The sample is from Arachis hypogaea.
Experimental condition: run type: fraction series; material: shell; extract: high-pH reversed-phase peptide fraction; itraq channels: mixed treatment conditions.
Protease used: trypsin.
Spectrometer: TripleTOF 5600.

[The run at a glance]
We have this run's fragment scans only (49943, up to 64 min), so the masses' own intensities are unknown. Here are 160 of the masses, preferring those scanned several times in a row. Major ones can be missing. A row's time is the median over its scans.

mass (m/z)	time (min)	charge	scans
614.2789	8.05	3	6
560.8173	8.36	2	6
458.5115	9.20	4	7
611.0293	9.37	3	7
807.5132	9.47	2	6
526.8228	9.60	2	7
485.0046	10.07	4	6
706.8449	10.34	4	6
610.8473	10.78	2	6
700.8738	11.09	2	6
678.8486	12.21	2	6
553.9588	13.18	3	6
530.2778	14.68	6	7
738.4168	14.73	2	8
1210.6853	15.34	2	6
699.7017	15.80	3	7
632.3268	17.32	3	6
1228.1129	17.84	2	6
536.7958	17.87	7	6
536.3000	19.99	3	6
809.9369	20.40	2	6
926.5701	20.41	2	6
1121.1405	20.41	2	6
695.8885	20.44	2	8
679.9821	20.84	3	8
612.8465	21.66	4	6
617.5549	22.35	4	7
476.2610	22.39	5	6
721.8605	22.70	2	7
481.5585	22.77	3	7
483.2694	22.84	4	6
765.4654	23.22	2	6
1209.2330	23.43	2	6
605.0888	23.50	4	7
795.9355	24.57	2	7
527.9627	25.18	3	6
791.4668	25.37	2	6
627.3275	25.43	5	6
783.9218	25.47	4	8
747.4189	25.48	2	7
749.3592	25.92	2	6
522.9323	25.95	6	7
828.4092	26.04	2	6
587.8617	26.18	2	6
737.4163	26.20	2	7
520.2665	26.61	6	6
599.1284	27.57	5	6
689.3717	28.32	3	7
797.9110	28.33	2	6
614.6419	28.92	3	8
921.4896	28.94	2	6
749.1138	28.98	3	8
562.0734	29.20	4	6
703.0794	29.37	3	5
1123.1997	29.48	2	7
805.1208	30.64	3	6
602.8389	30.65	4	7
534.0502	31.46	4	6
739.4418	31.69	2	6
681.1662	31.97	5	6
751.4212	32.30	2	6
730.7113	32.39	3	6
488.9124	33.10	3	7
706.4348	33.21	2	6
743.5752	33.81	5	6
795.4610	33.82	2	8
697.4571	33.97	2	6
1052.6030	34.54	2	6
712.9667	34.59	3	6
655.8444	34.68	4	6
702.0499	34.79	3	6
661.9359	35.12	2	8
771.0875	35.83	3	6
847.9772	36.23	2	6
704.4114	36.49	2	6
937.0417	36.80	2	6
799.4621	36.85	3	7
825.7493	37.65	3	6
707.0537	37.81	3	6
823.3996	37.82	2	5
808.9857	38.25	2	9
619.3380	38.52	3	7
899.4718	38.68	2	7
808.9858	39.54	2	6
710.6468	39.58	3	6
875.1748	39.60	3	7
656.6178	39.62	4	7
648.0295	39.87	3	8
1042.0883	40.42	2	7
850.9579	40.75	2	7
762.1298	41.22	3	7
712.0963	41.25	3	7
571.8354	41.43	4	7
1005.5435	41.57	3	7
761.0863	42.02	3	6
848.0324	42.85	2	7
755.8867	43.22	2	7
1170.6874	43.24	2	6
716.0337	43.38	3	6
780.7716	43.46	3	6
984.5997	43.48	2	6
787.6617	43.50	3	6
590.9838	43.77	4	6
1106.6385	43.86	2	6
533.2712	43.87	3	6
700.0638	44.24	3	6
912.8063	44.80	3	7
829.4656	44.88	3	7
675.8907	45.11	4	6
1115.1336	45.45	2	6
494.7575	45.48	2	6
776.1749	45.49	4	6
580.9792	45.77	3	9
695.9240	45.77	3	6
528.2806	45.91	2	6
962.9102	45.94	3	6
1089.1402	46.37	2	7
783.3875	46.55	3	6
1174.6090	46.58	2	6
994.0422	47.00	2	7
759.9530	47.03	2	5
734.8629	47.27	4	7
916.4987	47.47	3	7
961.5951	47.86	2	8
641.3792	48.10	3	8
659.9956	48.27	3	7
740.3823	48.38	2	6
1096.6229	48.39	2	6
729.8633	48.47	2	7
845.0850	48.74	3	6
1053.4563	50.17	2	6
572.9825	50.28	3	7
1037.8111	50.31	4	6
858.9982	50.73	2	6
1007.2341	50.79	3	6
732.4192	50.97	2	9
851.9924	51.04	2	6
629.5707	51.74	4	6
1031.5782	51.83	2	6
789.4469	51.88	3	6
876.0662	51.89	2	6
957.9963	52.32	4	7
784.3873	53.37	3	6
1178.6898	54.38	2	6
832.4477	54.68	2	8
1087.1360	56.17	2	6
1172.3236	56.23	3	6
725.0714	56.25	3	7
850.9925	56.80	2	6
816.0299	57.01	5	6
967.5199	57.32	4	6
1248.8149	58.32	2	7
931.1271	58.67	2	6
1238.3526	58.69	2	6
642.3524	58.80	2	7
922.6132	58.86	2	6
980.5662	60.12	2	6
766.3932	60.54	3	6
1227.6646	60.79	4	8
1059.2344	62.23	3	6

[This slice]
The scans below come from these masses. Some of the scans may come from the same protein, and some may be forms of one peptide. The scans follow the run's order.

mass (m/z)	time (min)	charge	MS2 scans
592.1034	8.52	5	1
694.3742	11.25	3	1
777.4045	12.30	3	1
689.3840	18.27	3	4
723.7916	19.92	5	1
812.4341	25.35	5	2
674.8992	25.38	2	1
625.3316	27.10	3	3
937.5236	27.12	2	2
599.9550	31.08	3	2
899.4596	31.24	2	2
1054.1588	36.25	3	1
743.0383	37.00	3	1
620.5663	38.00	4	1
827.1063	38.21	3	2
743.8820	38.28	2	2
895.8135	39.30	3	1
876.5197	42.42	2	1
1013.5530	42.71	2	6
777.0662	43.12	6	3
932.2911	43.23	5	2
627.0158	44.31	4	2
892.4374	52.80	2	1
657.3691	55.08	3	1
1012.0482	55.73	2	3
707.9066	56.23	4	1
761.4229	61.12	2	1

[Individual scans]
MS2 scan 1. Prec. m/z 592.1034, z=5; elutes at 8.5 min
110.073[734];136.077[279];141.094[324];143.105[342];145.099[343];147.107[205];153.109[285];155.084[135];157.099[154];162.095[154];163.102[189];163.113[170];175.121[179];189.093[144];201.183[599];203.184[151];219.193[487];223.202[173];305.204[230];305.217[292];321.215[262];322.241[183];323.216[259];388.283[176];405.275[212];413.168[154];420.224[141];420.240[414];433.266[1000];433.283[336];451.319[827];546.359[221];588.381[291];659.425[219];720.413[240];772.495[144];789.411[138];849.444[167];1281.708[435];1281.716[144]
Putative peptide: [+304.2054]-QISSEM[+15.9949]SC[+57.0215]K[+304.2054]PPGEEIAHK[+304.2054]
How sure: 0.90
Annotation:
mz,ion
451.32,y1
588.38,y2
659.43,y3
772.50,y4
1281.71,y9
433.27,b1
546.36,b2
720.41,b4
405.28,a1
413.17,int PGEE
110.07,immonium H

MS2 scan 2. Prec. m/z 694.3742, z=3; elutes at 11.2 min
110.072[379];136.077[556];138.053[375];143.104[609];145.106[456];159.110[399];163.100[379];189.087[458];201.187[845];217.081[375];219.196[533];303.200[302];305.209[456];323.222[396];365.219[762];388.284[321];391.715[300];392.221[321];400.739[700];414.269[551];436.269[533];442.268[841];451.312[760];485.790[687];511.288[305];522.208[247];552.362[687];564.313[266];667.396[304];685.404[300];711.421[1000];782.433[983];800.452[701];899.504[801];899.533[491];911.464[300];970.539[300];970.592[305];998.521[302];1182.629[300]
Putative peptide: [+304.2054]-HSVTAVALSEDDTK[+304.2054]
How sure: 0.99
Annotation:
mz,ion
451.31,y1
552.36,y2
667.40,y3
782.43,y4
391.72,y4^2
911.46,y5
1182.63,y8
442.27,b1
365.22,b4^2
800.45,b5
400.74,b5^2
899.53,b6
485.79,b7^2
511.29,b2-H2O
711.42,b4-H2O
414.27,a1
189.09,int SE-CO
217.08,int SE
110.07,immonium H

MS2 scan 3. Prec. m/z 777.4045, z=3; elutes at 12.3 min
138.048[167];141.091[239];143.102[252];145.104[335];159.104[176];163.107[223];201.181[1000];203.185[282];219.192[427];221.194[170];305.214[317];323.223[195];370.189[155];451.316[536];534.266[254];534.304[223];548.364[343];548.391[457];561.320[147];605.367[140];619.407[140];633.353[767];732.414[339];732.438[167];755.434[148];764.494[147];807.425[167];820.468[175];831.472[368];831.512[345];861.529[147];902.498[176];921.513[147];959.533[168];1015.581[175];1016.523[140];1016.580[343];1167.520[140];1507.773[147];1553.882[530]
Putative peptide: [+304.2054]-NDVVVAGGM[+15.9949]ESMSNAPK[+304.2054]
How sure: 0.50
Other contenders: [+304.2054]-NDVVVAGGMESM[+15.9949]SNAPK[+304.2054] (0.50)
The site of the modification is ambiguous.
Annotation, assuming the first:
mz,ion
451.32,y1
548.36,y2
619.41,y3
820.47,y5
633.35,b3
732.41,b4
831.47,b5
959.53,b7
1016.58,b8
605.37,a3

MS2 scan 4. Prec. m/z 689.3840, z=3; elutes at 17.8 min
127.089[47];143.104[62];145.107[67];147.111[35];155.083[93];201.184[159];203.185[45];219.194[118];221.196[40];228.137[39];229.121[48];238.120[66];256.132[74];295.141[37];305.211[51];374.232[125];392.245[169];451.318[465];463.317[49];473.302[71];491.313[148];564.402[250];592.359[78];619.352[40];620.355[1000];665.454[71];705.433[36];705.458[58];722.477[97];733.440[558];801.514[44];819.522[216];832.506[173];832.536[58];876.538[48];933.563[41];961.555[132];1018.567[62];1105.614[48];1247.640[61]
Putative peptide: [+304.2054]-SVEIVEGN[+0.9840]GGPGTIK[+304.2054]
How sure: 0.98
Annotation:
mz,ion
451.32,y1
564.40,y2
665.45,y3
722.48,y4
819.52,y5
876.54,y6
933.56,y7
1105.61,y9
392.25,b1
491.31,b2
620.36,b3
733.44,b4
832.51,b5
961.56,b6
1018.57,b7
1247.64,b10
801.51,y5-H2O
473.30,b2-H2O
463.32,a2
592.36,a3
155.08,int GP
305.21,intact tag

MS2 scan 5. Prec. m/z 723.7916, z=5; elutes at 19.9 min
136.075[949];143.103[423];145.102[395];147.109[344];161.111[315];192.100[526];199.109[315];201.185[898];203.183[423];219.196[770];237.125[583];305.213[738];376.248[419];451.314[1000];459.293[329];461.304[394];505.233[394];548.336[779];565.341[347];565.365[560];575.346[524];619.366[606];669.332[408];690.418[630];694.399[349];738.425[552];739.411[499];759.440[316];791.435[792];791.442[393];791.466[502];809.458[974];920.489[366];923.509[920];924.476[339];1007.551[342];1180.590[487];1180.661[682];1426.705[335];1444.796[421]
Putative peptide: [+304.2054]-ATAAASTEVEIK[+304.2054]PSETSAIASAEPENK[+304.2054]
How sure: 0.90
Annotation:
mz,ion
451.31,y1
565.37,y2
694.40,y3
791.47,y4
920.49,y5
376.25,b1
548.34,b3
619.37,b4
690.42,b5
459.29,b2-H2O
759.44,b6-H2O
305.21,intact tag

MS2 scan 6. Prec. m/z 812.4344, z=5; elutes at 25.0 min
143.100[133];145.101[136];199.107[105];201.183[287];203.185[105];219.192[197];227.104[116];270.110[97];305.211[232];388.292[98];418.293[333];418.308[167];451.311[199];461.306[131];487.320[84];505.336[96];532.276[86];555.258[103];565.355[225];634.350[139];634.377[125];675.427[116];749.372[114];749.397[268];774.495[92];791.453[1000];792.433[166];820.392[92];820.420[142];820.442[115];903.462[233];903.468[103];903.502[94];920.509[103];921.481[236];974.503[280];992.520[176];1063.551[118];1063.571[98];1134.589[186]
Compared with scan 5, this peptide measures about 443.21 Da heavier. The peaks in common include that scan's y1, y2 and y4.
Putative peptide: [+304.2054]-LSENATAAASTEVEIK[+304.2054]PSETSAIASAEPENK[+304.2054]
How sure: 0.60
Other contenders: none of these (0.40)
Annotation:
mz,ion
451.31,y1
565.36,y2
791.45,y4
418.29,b1
505.34,b2
634.38,b3
920.51,b6
487.32,b2-H2O
903.47,b6-NH3
974.50,b7-NH3
675.43,int EIK[+304.2054]
774.50,int VEIK[+304.2054]
305.21,intact tag

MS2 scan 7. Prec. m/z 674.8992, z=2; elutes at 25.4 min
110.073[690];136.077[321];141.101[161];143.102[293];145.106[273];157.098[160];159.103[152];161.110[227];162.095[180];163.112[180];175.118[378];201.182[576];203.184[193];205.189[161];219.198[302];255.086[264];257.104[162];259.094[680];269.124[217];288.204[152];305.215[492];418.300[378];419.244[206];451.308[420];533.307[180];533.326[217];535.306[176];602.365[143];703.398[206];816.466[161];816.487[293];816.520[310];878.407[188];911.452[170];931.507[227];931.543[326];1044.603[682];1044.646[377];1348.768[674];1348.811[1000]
Putative peptide: [+304.2054]-IDLTSQIVR
How sure: 0.90
Annotation:
mz,ion
175.12,y1
602.37,y5
703.40,y6
816.49,y7
931.51,y8
418.30,b1
533.33,b2
1348.81,p

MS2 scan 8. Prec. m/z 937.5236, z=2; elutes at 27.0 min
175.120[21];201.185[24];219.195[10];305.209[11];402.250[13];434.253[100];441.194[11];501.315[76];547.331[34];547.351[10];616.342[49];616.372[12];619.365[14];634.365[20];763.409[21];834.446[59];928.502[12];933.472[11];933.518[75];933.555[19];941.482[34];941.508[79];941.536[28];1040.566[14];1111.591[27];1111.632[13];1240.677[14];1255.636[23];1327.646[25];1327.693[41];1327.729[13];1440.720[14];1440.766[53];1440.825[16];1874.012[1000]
Putative peptide: [+304.2054]-EISEAVPIDDVAGVR
How sure: 0.99
Annotation:
mz,ion
175.12,y1
402.25,y4
501.32,y5
616.34,y6
941.51,y9
1040.57,y10
1111.59,y11
1240.68,y12
1327.69,y13
1440.77,y14
434.25,b1
547.33,b2
634.37,b3
763.41,b4
834.45,b5
933.52,b6
616.37,b3-H2O
928.50,p-H2O^2
1874.01,p
441.19,int PIDD
305.21,intact tag

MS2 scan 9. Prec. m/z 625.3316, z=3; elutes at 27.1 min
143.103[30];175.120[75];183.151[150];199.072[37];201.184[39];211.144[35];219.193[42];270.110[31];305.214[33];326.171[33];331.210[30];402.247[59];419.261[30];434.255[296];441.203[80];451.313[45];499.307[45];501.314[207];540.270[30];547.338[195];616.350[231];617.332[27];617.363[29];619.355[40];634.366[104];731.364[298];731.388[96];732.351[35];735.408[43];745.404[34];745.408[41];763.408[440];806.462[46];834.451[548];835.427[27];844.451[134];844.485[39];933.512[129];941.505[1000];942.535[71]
The same neutral mass as scan 8, at another charge and at about the same time. The peaks in common include scan 8's b4, b5, b6, y1, y4, y5, y6 and y9.
Putative peptide: [+304.2054]-EISEAVPIDDVAGVR
How sure: 0.99
Annotation:
mz,ion
175.12,y1
331.21,y3
402.25,y4
501.31,y5
616.35,y6
731.36,y7
844.45,y8
941.51,y9
434.26,b1
547.34,b2
634.37,b3
763.41,b4
834.45,b5
933.51,b6
745.40,b4-H2O
183.15,int PI-CO
211.14,int PI
326.17,int PID
540.27,int PIDDV
305.21,intact tag

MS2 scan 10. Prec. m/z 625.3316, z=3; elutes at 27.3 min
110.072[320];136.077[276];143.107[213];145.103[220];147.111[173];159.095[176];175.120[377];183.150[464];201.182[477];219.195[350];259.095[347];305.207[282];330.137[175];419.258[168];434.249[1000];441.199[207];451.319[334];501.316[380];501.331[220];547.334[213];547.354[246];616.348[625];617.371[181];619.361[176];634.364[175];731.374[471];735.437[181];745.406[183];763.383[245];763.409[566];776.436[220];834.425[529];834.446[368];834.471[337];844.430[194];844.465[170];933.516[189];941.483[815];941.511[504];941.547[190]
The same precursor as scan 9 and at about the same time. Shared peaks include scan 9's b5, b6, y1, y5, y6, y7, y8 and y9.
Putative peptide: [+304.2054]-EISEAVPIDDVAGVR
How sure: 0.99
Annotation:
mz,ion
175.12,y1
501.32,y5
616.35,y6
731.37,y7
844.47,y8
941.51,y9
434.25,b1
547.33,b2
634.36,b3
763.41,b4
834.45,b5
933.52,b6
745.41,b4-H2O
441.20,int PIDD

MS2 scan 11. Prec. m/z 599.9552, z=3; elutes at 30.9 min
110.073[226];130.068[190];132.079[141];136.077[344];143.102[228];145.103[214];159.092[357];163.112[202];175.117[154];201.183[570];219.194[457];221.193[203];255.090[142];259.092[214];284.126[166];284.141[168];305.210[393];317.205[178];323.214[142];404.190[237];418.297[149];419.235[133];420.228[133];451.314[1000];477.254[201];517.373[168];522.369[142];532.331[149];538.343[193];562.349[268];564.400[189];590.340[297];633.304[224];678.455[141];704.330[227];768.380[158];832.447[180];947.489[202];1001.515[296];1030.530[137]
Putative peptide: [+304.2054]-DGILEDFATQGGDR
How sure: 0.99
Annotation:
mz,ion
175.12,y1
404.19,y4
633.30,y6
704.33,y7
420.23,b1
477.25,b2
590.34,b3
947.49,b6
562.35,a3
305.21,intact tag

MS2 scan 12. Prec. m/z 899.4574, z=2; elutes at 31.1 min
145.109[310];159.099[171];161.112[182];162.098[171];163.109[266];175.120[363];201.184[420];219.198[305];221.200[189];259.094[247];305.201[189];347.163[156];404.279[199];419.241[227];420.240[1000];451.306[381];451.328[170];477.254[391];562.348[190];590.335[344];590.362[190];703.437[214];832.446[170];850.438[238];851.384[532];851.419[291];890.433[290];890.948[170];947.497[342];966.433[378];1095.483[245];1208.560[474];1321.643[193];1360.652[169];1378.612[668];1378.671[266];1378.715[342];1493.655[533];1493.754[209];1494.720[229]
The same neutral mass as scan 11, at another charge and at about the same time. The peaks in common include that scan's b1, b2, b3, b6 and y1.
Putative peptide: [+304.2054]-DGILEDFATQGGDR
How sure: 0.99
Annotation:
mz,ion
175.12,y1
347.16,y3
851.38,y8
966.43,y9
1095.48,y10
1208.56,y11
1321.64,y12
1378.67,y13
420.24,b1
477.25,b2
590.34,b3
703.44,b4
947.50,b6
1360.65,y13-H2O
562.35,a3
890.43,p-H2O^2
890.95,p-NH3^2

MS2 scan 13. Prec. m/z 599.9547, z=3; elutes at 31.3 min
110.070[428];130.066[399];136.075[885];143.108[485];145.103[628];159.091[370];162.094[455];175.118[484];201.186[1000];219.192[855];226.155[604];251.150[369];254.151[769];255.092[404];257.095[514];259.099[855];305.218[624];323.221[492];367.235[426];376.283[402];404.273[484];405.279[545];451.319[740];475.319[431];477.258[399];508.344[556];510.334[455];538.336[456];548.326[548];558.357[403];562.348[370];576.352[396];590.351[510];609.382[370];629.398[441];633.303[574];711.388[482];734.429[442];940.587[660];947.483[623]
The same precursor as scan 11 and at about the same time. Shared peaks include scan 11's b2, b3, b6, y1 and y6.
Putative peptide: [+304.2054]-DGILEDFATQGGDR
How sure: 0.90
Annotation:
mz,ion
175.12,y1
633.30,y6
477.26,b2
590.35,b3
947.48,b6
562.35,a3

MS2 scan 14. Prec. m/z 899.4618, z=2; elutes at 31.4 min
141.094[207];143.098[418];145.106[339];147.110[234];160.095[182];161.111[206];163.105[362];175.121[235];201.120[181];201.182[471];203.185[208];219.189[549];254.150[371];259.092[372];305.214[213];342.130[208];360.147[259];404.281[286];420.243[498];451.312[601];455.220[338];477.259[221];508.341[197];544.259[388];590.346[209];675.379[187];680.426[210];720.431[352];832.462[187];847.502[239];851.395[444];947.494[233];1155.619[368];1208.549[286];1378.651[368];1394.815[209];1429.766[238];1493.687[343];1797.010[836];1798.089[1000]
The same precursor as scan 12 and at about the same time. Recurring here: that scan's b1, b2, b3, b6, y1, y8, y11 and y13.
Putative peptide: [+304.2054]-DGILEDFATQGGDR
How sure: 0.90
Annotation:
mz,ion
175.12,y1
851.40,y8
1208.55,y11
1378.65,y13
420.24,b1
477.26,b2
590.35,b3
832.46,b5
947.49,b6
305.21,intact tag

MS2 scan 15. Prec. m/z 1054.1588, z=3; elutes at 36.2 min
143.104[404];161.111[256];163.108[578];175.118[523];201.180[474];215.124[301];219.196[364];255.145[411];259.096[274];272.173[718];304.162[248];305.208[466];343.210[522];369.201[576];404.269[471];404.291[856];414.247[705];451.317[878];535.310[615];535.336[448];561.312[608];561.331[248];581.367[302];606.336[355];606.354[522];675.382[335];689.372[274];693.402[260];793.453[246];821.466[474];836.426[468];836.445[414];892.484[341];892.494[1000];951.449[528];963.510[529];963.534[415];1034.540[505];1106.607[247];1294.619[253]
Putative peptide: [+304.2054]-VMASQAAAADDDGEDDDDLDFQFAAPR
How sure: 0.90
Annotation:
mz,ion
175.12,y1
272.17,y2
343.21,y3
414.25,y4
561.31,y5
689.37,y6
836.45,y7
1294.62,y11
606.35,b3
693.40,b4
892.48,b6
963.53,b7
255.15,y2-NH3
675.38,b4-H2O

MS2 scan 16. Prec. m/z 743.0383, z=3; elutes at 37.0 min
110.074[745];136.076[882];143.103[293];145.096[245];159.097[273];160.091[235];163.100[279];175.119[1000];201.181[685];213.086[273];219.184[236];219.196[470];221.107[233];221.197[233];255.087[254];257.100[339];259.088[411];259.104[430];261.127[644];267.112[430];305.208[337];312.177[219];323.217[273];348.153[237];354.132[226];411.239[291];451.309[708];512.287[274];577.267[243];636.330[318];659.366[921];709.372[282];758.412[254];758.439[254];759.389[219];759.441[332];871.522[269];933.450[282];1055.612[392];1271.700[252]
Putative peptide: [+42.0106]-AFSQTLEHESPSLVFTVHR
How sure: 0.99
Annotation:
mz,ion
175.12,y1
312.18,y2
411.24,y3
512.29,y4
659.37,y5
758.44,y6
871.52,y7
1055.61,y9
636.33,y11^2
261.13,b2
348.15,b3
577.27,b5
110.07,immonium H

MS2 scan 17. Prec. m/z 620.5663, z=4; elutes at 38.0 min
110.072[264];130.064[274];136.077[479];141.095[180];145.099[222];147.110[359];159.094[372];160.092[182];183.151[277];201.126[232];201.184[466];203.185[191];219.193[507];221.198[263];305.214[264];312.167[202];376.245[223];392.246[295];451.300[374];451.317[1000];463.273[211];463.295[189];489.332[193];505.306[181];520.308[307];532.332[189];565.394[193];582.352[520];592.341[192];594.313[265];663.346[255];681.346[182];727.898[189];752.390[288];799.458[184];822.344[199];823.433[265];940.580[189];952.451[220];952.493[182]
Putative peptide: [+304.2054]-SAMSAAEQSLSTAGSTLMK[+304.2054]
How sure: 0.90
Annotation:
mz,ion
451.32,y1
582.35,y2
392.25,b1
463.27,b2
594.31,b3
681.35,b4
752.39,b5
823.43,b6
952.45,b7
663.35,b4-H2O

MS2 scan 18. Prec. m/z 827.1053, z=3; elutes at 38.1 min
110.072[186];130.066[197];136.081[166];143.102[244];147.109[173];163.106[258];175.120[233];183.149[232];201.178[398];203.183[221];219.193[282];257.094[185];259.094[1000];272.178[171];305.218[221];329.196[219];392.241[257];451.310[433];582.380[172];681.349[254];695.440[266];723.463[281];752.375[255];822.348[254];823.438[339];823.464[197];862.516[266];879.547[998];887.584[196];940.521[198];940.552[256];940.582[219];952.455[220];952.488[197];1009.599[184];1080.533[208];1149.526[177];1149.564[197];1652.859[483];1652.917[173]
Same neutral mass as scan 17, at another charge and at about the same time. The peaks in common include scan 17's b1, b4, b5, b6, b7 and y1.
Putative peptide: [+304.2054]-SAMSAAEQSLSTAGSTLMK[+304.2054]
How sure: 0.90
Annotation:
mz,ion
451.31,y1
695.44,y3
940.55,y6
392.24,b1
681.35,b4
752.38,b5
823.44,b6
952.46,b7
1080.53,b8
1149.56,b9-H2O

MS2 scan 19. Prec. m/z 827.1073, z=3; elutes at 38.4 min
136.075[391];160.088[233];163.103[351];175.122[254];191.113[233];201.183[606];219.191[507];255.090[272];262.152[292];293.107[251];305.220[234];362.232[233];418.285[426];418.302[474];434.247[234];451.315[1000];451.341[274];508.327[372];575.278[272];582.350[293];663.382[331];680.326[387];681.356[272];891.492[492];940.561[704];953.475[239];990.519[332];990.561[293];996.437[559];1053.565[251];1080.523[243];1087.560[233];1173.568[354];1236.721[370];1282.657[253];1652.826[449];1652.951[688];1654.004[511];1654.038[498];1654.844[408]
Same precursor as scan 18 and at about the same time. The peaks in common include scan 18's b4, b8, y1 and y6.
Putative peptide: [+304.2054]-SAMSAAEQSLSTAGSTLMK[+304.2054]
How sure: 0.90
Annotation:
mz,ion
451.32,y1
582.35,y2
940.56,y6
681.36,b4
1080.52,b8

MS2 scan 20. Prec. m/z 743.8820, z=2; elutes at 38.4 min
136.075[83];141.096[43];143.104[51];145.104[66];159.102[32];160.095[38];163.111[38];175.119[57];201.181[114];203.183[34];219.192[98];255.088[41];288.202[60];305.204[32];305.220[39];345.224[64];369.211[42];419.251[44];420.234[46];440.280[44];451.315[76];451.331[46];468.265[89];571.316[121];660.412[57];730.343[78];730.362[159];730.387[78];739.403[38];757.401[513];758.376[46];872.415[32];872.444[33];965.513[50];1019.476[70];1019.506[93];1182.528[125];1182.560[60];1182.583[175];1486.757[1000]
Putative peptide: [+304.2054]-YFDWPEGLR
How sure: 0.99
Annotation:
mz,ion
175.12,y1
288.20,y2
345.22,y3
571.32,y5
757.40,y6
872.42,y7
1019.51,y8
730.36,b3
739.40,y6-H2O
440.28,a1
1486.76,p
136.08,immonium Y

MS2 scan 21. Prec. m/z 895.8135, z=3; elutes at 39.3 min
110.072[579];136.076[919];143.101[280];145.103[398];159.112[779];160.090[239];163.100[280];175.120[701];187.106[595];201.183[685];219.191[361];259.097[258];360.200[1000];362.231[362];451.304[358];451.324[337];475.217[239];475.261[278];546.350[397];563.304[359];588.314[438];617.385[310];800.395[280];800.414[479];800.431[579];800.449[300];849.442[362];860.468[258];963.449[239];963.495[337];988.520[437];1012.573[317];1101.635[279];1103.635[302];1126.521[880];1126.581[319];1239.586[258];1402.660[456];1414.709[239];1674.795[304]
Putative peptide: [+304.2054]-GIAAQNAGHFSWEIVPVEVSGGR
How sure: 0.90
Annotation:
mz,ion
175.12,y1
475.26,y5
800.43,y8
1012.57,y10
1414.71,y13
362.23,b1
546.35,b3
617.39,b4
110.07,immonium H

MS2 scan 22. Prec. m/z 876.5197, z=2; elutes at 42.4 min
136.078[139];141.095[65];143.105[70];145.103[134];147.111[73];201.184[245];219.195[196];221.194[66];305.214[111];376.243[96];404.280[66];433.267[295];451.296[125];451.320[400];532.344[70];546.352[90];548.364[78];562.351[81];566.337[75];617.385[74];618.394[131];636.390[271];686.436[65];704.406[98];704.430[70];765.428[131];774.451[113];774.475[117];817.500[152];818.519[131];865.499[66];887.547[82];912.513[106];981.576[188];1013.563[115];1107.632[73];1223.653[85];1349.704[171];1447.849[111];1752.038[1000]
Putative peptide: [+304.2054]-QVLEIWLDK[+304.2054]
How sure: 0.95
Annotation:
mz,ion
451.32,y1
566.34,y2
865.50,y4
1107.63,y6
433.27,b1
532.34,b2
774.48,b4
887.55,b5
1752.04,p
305.21,intact tag

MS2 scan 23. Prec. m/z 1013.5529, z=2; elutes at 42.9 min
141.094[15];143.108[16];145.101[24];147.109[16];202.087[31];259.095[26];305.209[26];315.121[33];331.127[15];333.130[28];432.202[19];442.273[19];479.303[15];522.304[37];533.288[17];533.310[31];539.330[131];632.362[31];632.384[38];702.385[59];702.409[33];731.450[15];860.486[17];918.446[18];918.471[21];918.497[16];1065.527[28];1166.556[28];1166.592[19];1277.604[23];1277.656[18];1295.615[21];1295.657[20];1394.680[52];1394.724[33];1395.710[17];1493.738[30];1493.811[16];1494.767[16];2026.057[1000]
Putative peptide: [+304.2054]-NLIHDENPGTVSGVIR isolated at M+1
How sure: 0.55
Other contenders: none of these (0.45)
Annotation:
mz,ion
731.45,y7
1395.71,b10
1494.77,b11
1277.66,b9-NH3

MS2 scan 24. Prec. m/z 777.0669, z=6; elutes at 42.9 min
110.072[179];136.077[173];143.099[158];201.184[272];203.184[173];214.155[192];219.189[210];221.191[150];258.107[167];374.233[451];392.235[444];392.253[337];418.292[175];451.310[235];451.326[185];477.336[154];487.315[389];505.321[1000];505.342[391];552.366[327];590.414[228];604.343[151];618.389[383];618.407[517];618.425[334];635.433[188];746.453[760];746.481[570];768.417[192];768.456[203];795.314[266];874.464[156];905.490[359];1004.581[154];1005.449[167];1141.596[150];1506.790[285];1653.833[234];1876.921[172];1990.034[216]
Putative peptide: [+304.2054]-SLLQIGGGENEHNPLTMSDEQILEQIYTTHVHTDTK[+304.2054]
How sure: 0.90
Annotation:
mz,ion
451.31,y1
552.37,y2
768.46,y4
905.49,y5
1004.58,y6
1141.60,y7
1506.79,y10
874.46,y12^2
1990.03,y14
392.24,b1
505.32,b2
618.41,b3
746.48,b4
1653.83,b13
1876.92,b31^2
487.32,b2-H2O
477.34,a2
590.41,a3
258.11,int EQ
110.07,immonium H
136.08,immonium Y

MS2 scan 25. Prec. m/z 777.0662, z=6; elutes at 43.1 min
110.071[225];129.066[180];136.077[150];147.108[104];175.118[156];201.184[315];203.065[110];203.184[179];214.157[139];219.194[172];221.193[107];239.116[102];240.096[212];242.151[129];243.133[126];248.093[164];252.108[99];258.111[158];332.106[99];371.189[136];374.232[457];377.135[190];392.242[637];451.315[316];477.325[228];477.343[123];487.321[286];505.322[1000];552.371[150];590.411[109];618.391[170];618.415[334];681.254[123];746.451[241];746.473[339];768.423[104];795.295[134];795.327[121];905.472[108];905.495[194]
Same precursor as scan 24 and at about the same time. The peaks in common include scan 24's b1, b2, b3, b4, y1, y2 and y5.
Putative peptide: [+304.2054]-SLLQIGGGENEHNPLTMSDEQILEQIYTTHVHTDTK[+304.2054]
How sure: 0.60
Other contenders: none of these (0.40)
Annotation:
mz,ion
451.32,y1
552.37,y2
905.50,y5
392.24,b1
505.32,b2
618.42,b3
746.47,b4
487.32,b2-H2O
477.34,a2
590.41,a3
203.07,int SD
242.15,int LQ
243.13,int LE
252.11,int HN
332.11,int SDE
371.19,int EQI
110.07,immonium H
136.08,immonium Y

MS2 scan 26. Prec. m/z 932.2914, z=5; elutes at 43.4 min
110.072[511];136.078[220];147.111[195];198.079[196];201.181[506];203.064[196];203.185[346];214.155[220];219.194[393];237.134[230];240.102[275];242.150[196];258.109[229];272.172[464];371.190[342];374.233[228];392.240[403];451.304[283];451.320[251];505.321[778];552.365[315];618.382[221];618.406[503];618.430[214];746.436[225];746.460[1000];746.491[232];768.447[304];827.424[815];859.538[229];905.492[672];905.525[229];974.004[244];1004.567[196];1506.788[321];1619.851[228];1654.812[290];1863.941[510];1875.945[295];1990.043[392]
The same neutral mass as scan 24, in a different charge state and at about the same time. The peaks in common include that scan's b3, y1, y2, y4, y5, y6, y10 and y14.
Putative peptide: [+304.2054]-SLLQIGGGENEHNPLTMSDEQILEQIYTTHVHTDTK[+304.2054]
How sure: 0.90
Annotation:
mz,ion
451.32,y1
552.37,y2
768.45,y4
905.49,y5
1004.57,y6
1506.79,y10
1619.85,y11
1990.04,y14
392.24,b1
505.32,b2
618.41,b3
746.46,b4
859.54,b5
827.42,b13^2
1863.94,b15
974.00,b16-H2O^2
203.06,int SD
214.16,int LQ-CO
237.13,int HV
242.15,int LQ
258.11,int EQ
371.19,int EQI
110.07,immonium H
136.08,immonium Y

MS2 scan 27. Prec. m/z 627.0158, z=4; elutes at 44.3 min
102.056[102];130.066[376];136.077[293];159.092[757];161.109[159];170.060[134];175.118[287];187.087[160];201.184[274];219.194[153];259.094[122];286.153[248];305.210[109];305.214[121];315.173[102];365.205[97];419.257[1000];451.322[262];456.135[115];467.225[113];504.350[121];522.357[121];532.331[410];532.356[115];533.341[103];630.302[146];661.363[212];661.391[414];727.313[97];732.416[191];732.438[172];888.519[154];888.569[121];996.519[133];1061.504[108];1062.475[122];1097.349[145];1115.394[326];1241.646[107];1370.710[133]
Putative peptide: no reliable match

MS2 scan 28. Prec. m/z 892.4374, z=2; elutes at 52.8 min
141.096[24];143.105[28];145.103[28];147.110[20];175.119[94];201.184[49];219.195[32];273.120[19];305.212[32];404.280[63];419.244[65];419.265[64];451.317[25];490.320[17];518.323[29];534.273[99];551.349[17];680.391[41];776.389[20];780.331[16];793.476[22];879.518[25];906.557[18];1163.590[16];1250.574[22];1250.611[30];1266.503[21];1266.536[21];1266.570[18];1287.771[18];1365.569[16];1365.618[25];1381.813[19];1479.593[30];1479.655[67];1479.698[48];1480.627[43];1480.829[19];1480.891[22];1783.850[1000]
Putative peptide: [+304.2054]-NVEEDIMDMIDR
How sure: 0.90
Annotation:
mz,ion
175.12,y1
534.27,y4
780.33,y6
1266.54,y10
1365.62,y11
518.32,b2
1250.57,b8
273.12,y2-NH3
490.32,a2
1783.85,p
305.21,intact tag

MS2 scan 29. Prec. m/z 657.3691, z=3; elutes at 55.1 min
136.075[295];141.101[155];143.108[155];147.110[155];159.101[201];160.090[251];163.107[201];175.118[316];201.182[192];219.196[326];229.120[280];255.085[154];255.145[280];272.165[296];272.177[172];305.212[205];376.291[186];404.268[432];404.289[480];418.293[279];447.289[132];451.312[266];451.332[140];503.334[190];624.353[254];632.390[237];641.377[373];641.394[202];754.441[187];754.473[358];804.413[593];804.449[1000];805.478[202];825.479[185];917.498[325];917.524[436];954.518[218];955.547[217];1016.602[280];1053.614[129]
Putative peptide: [+304.2054]-VVEGDIVEALQQLPR
How sure: 0.99
Annotation:
mz,ion
175.12,y1
272.18,y2
641.38,y5
754.47,y6
825.48,y7
1053.61,y9
404.29,b1
632.39,b3
804.45,b5
917.52,b6
1016.60,b7
255.15,y2-NH3
624.35,y5-NH3
376.29,a1
305.21,intact tag

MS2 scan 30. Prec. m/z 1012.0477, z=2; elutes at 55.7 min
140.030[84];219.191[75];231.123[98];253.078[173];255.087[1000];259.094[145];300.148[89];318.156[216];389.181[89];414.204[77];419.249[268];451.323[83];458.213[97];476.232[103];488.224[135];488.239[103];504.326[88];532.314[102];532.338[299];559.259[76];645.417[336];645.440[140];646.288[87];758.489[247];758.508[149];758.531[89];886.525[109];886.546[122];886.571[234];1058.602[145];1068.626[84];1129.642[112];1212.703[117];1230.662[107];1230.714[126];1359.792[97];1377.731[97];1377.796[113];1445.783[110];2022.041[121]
Putative peptide: unknown

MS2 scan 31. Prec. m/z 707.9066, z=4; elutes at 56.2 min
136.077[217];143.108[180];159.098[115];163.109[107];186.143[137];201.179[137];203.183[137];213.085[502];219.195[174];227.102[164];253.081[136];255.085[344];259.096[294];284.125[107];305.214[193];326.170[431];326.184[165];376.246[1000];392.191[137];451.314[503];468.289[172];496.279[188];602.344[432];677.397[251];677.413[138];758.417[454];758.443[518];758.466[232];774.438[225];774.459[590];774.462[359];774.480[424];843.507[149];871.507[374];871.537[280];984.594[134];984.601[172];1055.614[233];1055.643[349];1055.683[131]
Putative peptide: [+304.2054]-APEVGLLAPDLVAYLDIPPEK[+304.2054]
How sure: 0.90
Annotation:
mz,ion
451.31,y1
677.41,y3
774.46,y4
376.25,b1
602.34,b3
758.44,b5
871.51,b6
984.60,b7
1055.64,b8
1055.61,y17-H2O^2
284.13,int APD
326.17,int PEV
496.28,int PEVGL
136.08,immonium Y
305.21,intact tag

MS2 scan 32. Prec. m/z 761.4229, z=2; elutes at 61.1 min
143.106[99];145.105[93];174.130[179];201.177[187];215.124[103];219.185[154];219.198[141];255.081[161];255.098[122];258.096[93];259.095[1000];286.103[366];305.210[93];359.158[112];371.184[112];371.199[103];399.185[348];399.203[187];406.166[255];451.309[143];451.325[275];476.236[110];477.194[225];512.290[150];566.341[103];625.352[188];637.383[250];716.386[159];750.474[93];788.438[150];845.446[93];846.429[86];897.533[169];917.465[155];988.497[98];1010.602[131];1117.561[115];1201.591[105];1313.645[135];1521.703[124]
Putative peptide: unknown

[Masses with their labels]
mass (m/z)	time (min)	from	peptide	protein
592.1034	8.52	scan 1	[+304.2054]-QISSEM[+15.9949]SC[+57.0215]K[+304.2054]PPGEEIAHK[+304.2054]	Protein SIEVE ELEMENT OCCLUSION B (A0A445BHW9)
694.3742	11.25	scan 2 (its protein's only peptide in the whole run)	[+304.2054]-HSVTAVALSEDDTK[+304.2054]	Uncharacterized protein (A0A445DJ09) (rests on one peptide)
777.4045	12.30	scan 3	[+304.2054]-NDVVVAGGM[+15.9949]ESMSNAPK[+304.2054] (site uncertain)	Uncharacterized protein (A0A445EKU2)
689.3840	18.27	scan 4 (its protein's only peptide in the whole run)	[+304.2054]-SVEIVEGN[+0.9840]GGPGTIK[+304.2054]	Bet v I/Major latex protein domain-containing protein (A0A445AWT1) (rests on one peptide)
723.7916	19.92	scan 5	[+304.2054]-ATAAASTEVEIK[+304.2054]PSETSAIASAEPENK[+304.2054]	HMA domain-containing protein (A0A445EEB0)
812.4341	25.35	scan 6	[+304.2054]-LSENATAAASTEVEIK[+304.2054]PSETSAIASAEPENK[+304.2054] (uncertain)	HMA domain-containing protein (A0A445EEB0), if the peptide is right
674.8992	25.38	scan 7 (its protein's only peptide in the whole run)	[+304.2054]-IDLTSQIVR	Dolichyl-diphosphooligosaccharide--protein glycosyltransferase subunit 1 (A0A445CDB6) (rests on one peptide)
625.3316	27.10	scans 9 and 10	[+304.2054]-EISEAVPIDDVAGVR	NADP-dependent oxidoreductase domain-containing protein (A0A445CNX1)
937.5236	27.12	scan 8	[+304.2054]-EISEAVPIDDVAGVR	NADP-dependent oxidoreductase domain-containing protein (A0A445CNX1)
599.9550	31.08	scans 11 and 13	[+304.2054]-DGILEDFATQGGDR	Tubulin gamma chain (A0A445A3R0)
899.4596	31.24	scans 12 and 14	[+304.2054]-DGILEDFATQGGDR	Tubulin gamma chain (A0A445A3R0)
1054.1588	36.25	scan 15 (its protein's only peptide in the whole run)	[+304.2054]-VMASQAAAADDDGEDDDDLDFQFAAPR	Coiled-coil domain-containing protein (A0A445C1W5) (rests on one peptide)
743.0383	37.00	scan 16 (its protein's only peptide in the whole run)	[+42.0106]-AFSQTLEHESPSLVFTVHR	a variant or close relative of Benzyl alcohol O-benzoyltransferase (A0A445BJY0) (rests on one peptide)
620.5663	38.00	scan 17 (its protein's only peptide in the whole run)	[+304.2054]-SAMSAAEQSLSTAGSTLMK[+304.2054]	RRM domain-containing protein (A0A445A776) (rests on one peptide)
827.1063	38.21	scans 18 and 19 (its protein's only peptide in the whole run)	[+304.2054]-SAMSAAEQSLSTAGSTLMK[+304.2054]	RRM domain-containing protein (A0A445A776) (rests on one peptide)
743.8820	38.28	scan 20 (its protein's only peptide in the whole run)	[+304.2054]-YFDWPEGLR	fructose-bisphosphatase (A0A444ZWW0) (rests on one peptide)
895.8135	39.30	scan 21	[+304.2054]-GIAAQNAGHFSWEIVPVEVSGGR	Uncharacterized protein (A0A445EKU2)
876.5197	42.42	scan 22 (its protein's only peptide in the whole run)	[+304.2054]-QVLEIWLDK[+304.2054]	red chlorophyll catabolite reductase (A0A444YFJ2) (rests on one peptide)
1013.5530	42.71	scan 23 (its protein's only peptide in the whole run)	[+304.2054]-NLIHDENPGTVSGVIR isolated at M+1 (uncertain)	galactinol--sucrose galactosyltransferase (A0A445C2U6), if the peptide is right (rests on one peptide)
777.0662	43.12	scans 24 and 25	[+304.2054]-SLLQIGGGENEHNPLTMSDEQILEQIYTTHVHTDTK[+304.2054]	Protein SIEVE ELEMENT OCCLUSION B (A0A445BHW9)
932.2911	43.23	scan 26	[+304.2054]-SLLQIGGGENEHNPLTMSDEQILEQIYTTHVHTDTK[+304.2054]	Protein SIEVE ELEMENT OCCLUSION B (A0A445BHW9)
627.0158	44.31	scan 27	unknown	-
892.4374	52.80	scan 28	[+304.2054]-NVEEDIMDMIDR	Tubulin gamma chain (A0A445A3R0)
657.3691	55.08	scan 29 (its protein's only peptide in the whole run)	[+304.2054]-VVEGDIVEALQQLPR	ATP-dependent DNA helicase 2 subunit KU80 (A0A445E9Q4) (rests on one peptide)
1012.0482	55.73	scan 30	unknown	-
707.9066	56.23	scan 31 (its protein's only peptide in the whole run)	[+304.2054]-APEVGLLAPDLVAYLDIPPEK[+304.2054]	Thymidylate kinase (A0A445BZD7) (rests on one peptide)
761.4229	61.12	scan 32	unknown	-

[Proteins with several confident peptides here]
- Scans 1, 24 and 26: 2 peptides of Protein SIEVE ELEMENT OCCLUSION B (Ahy_A09g043248, A0A445BHW9). These scans cover residues 7-42 and 95-112 of its 671 residues. Scan 25 may belong here too.
- Scans 3 and 21: 2 peptides of Uncharacterized protein (Ahy_A01g000656, A0A445EKU2). These scans cover residues 111-127 and 190-212 of its 435 residues.
- Scans 11, 12, 13, 14 and 28: 2 peptides of Tubulin gamma chain (Ahy_A03g014776, A0A445A3R0). These scans cover residues 34-47 and 113-124 of its 465 residues.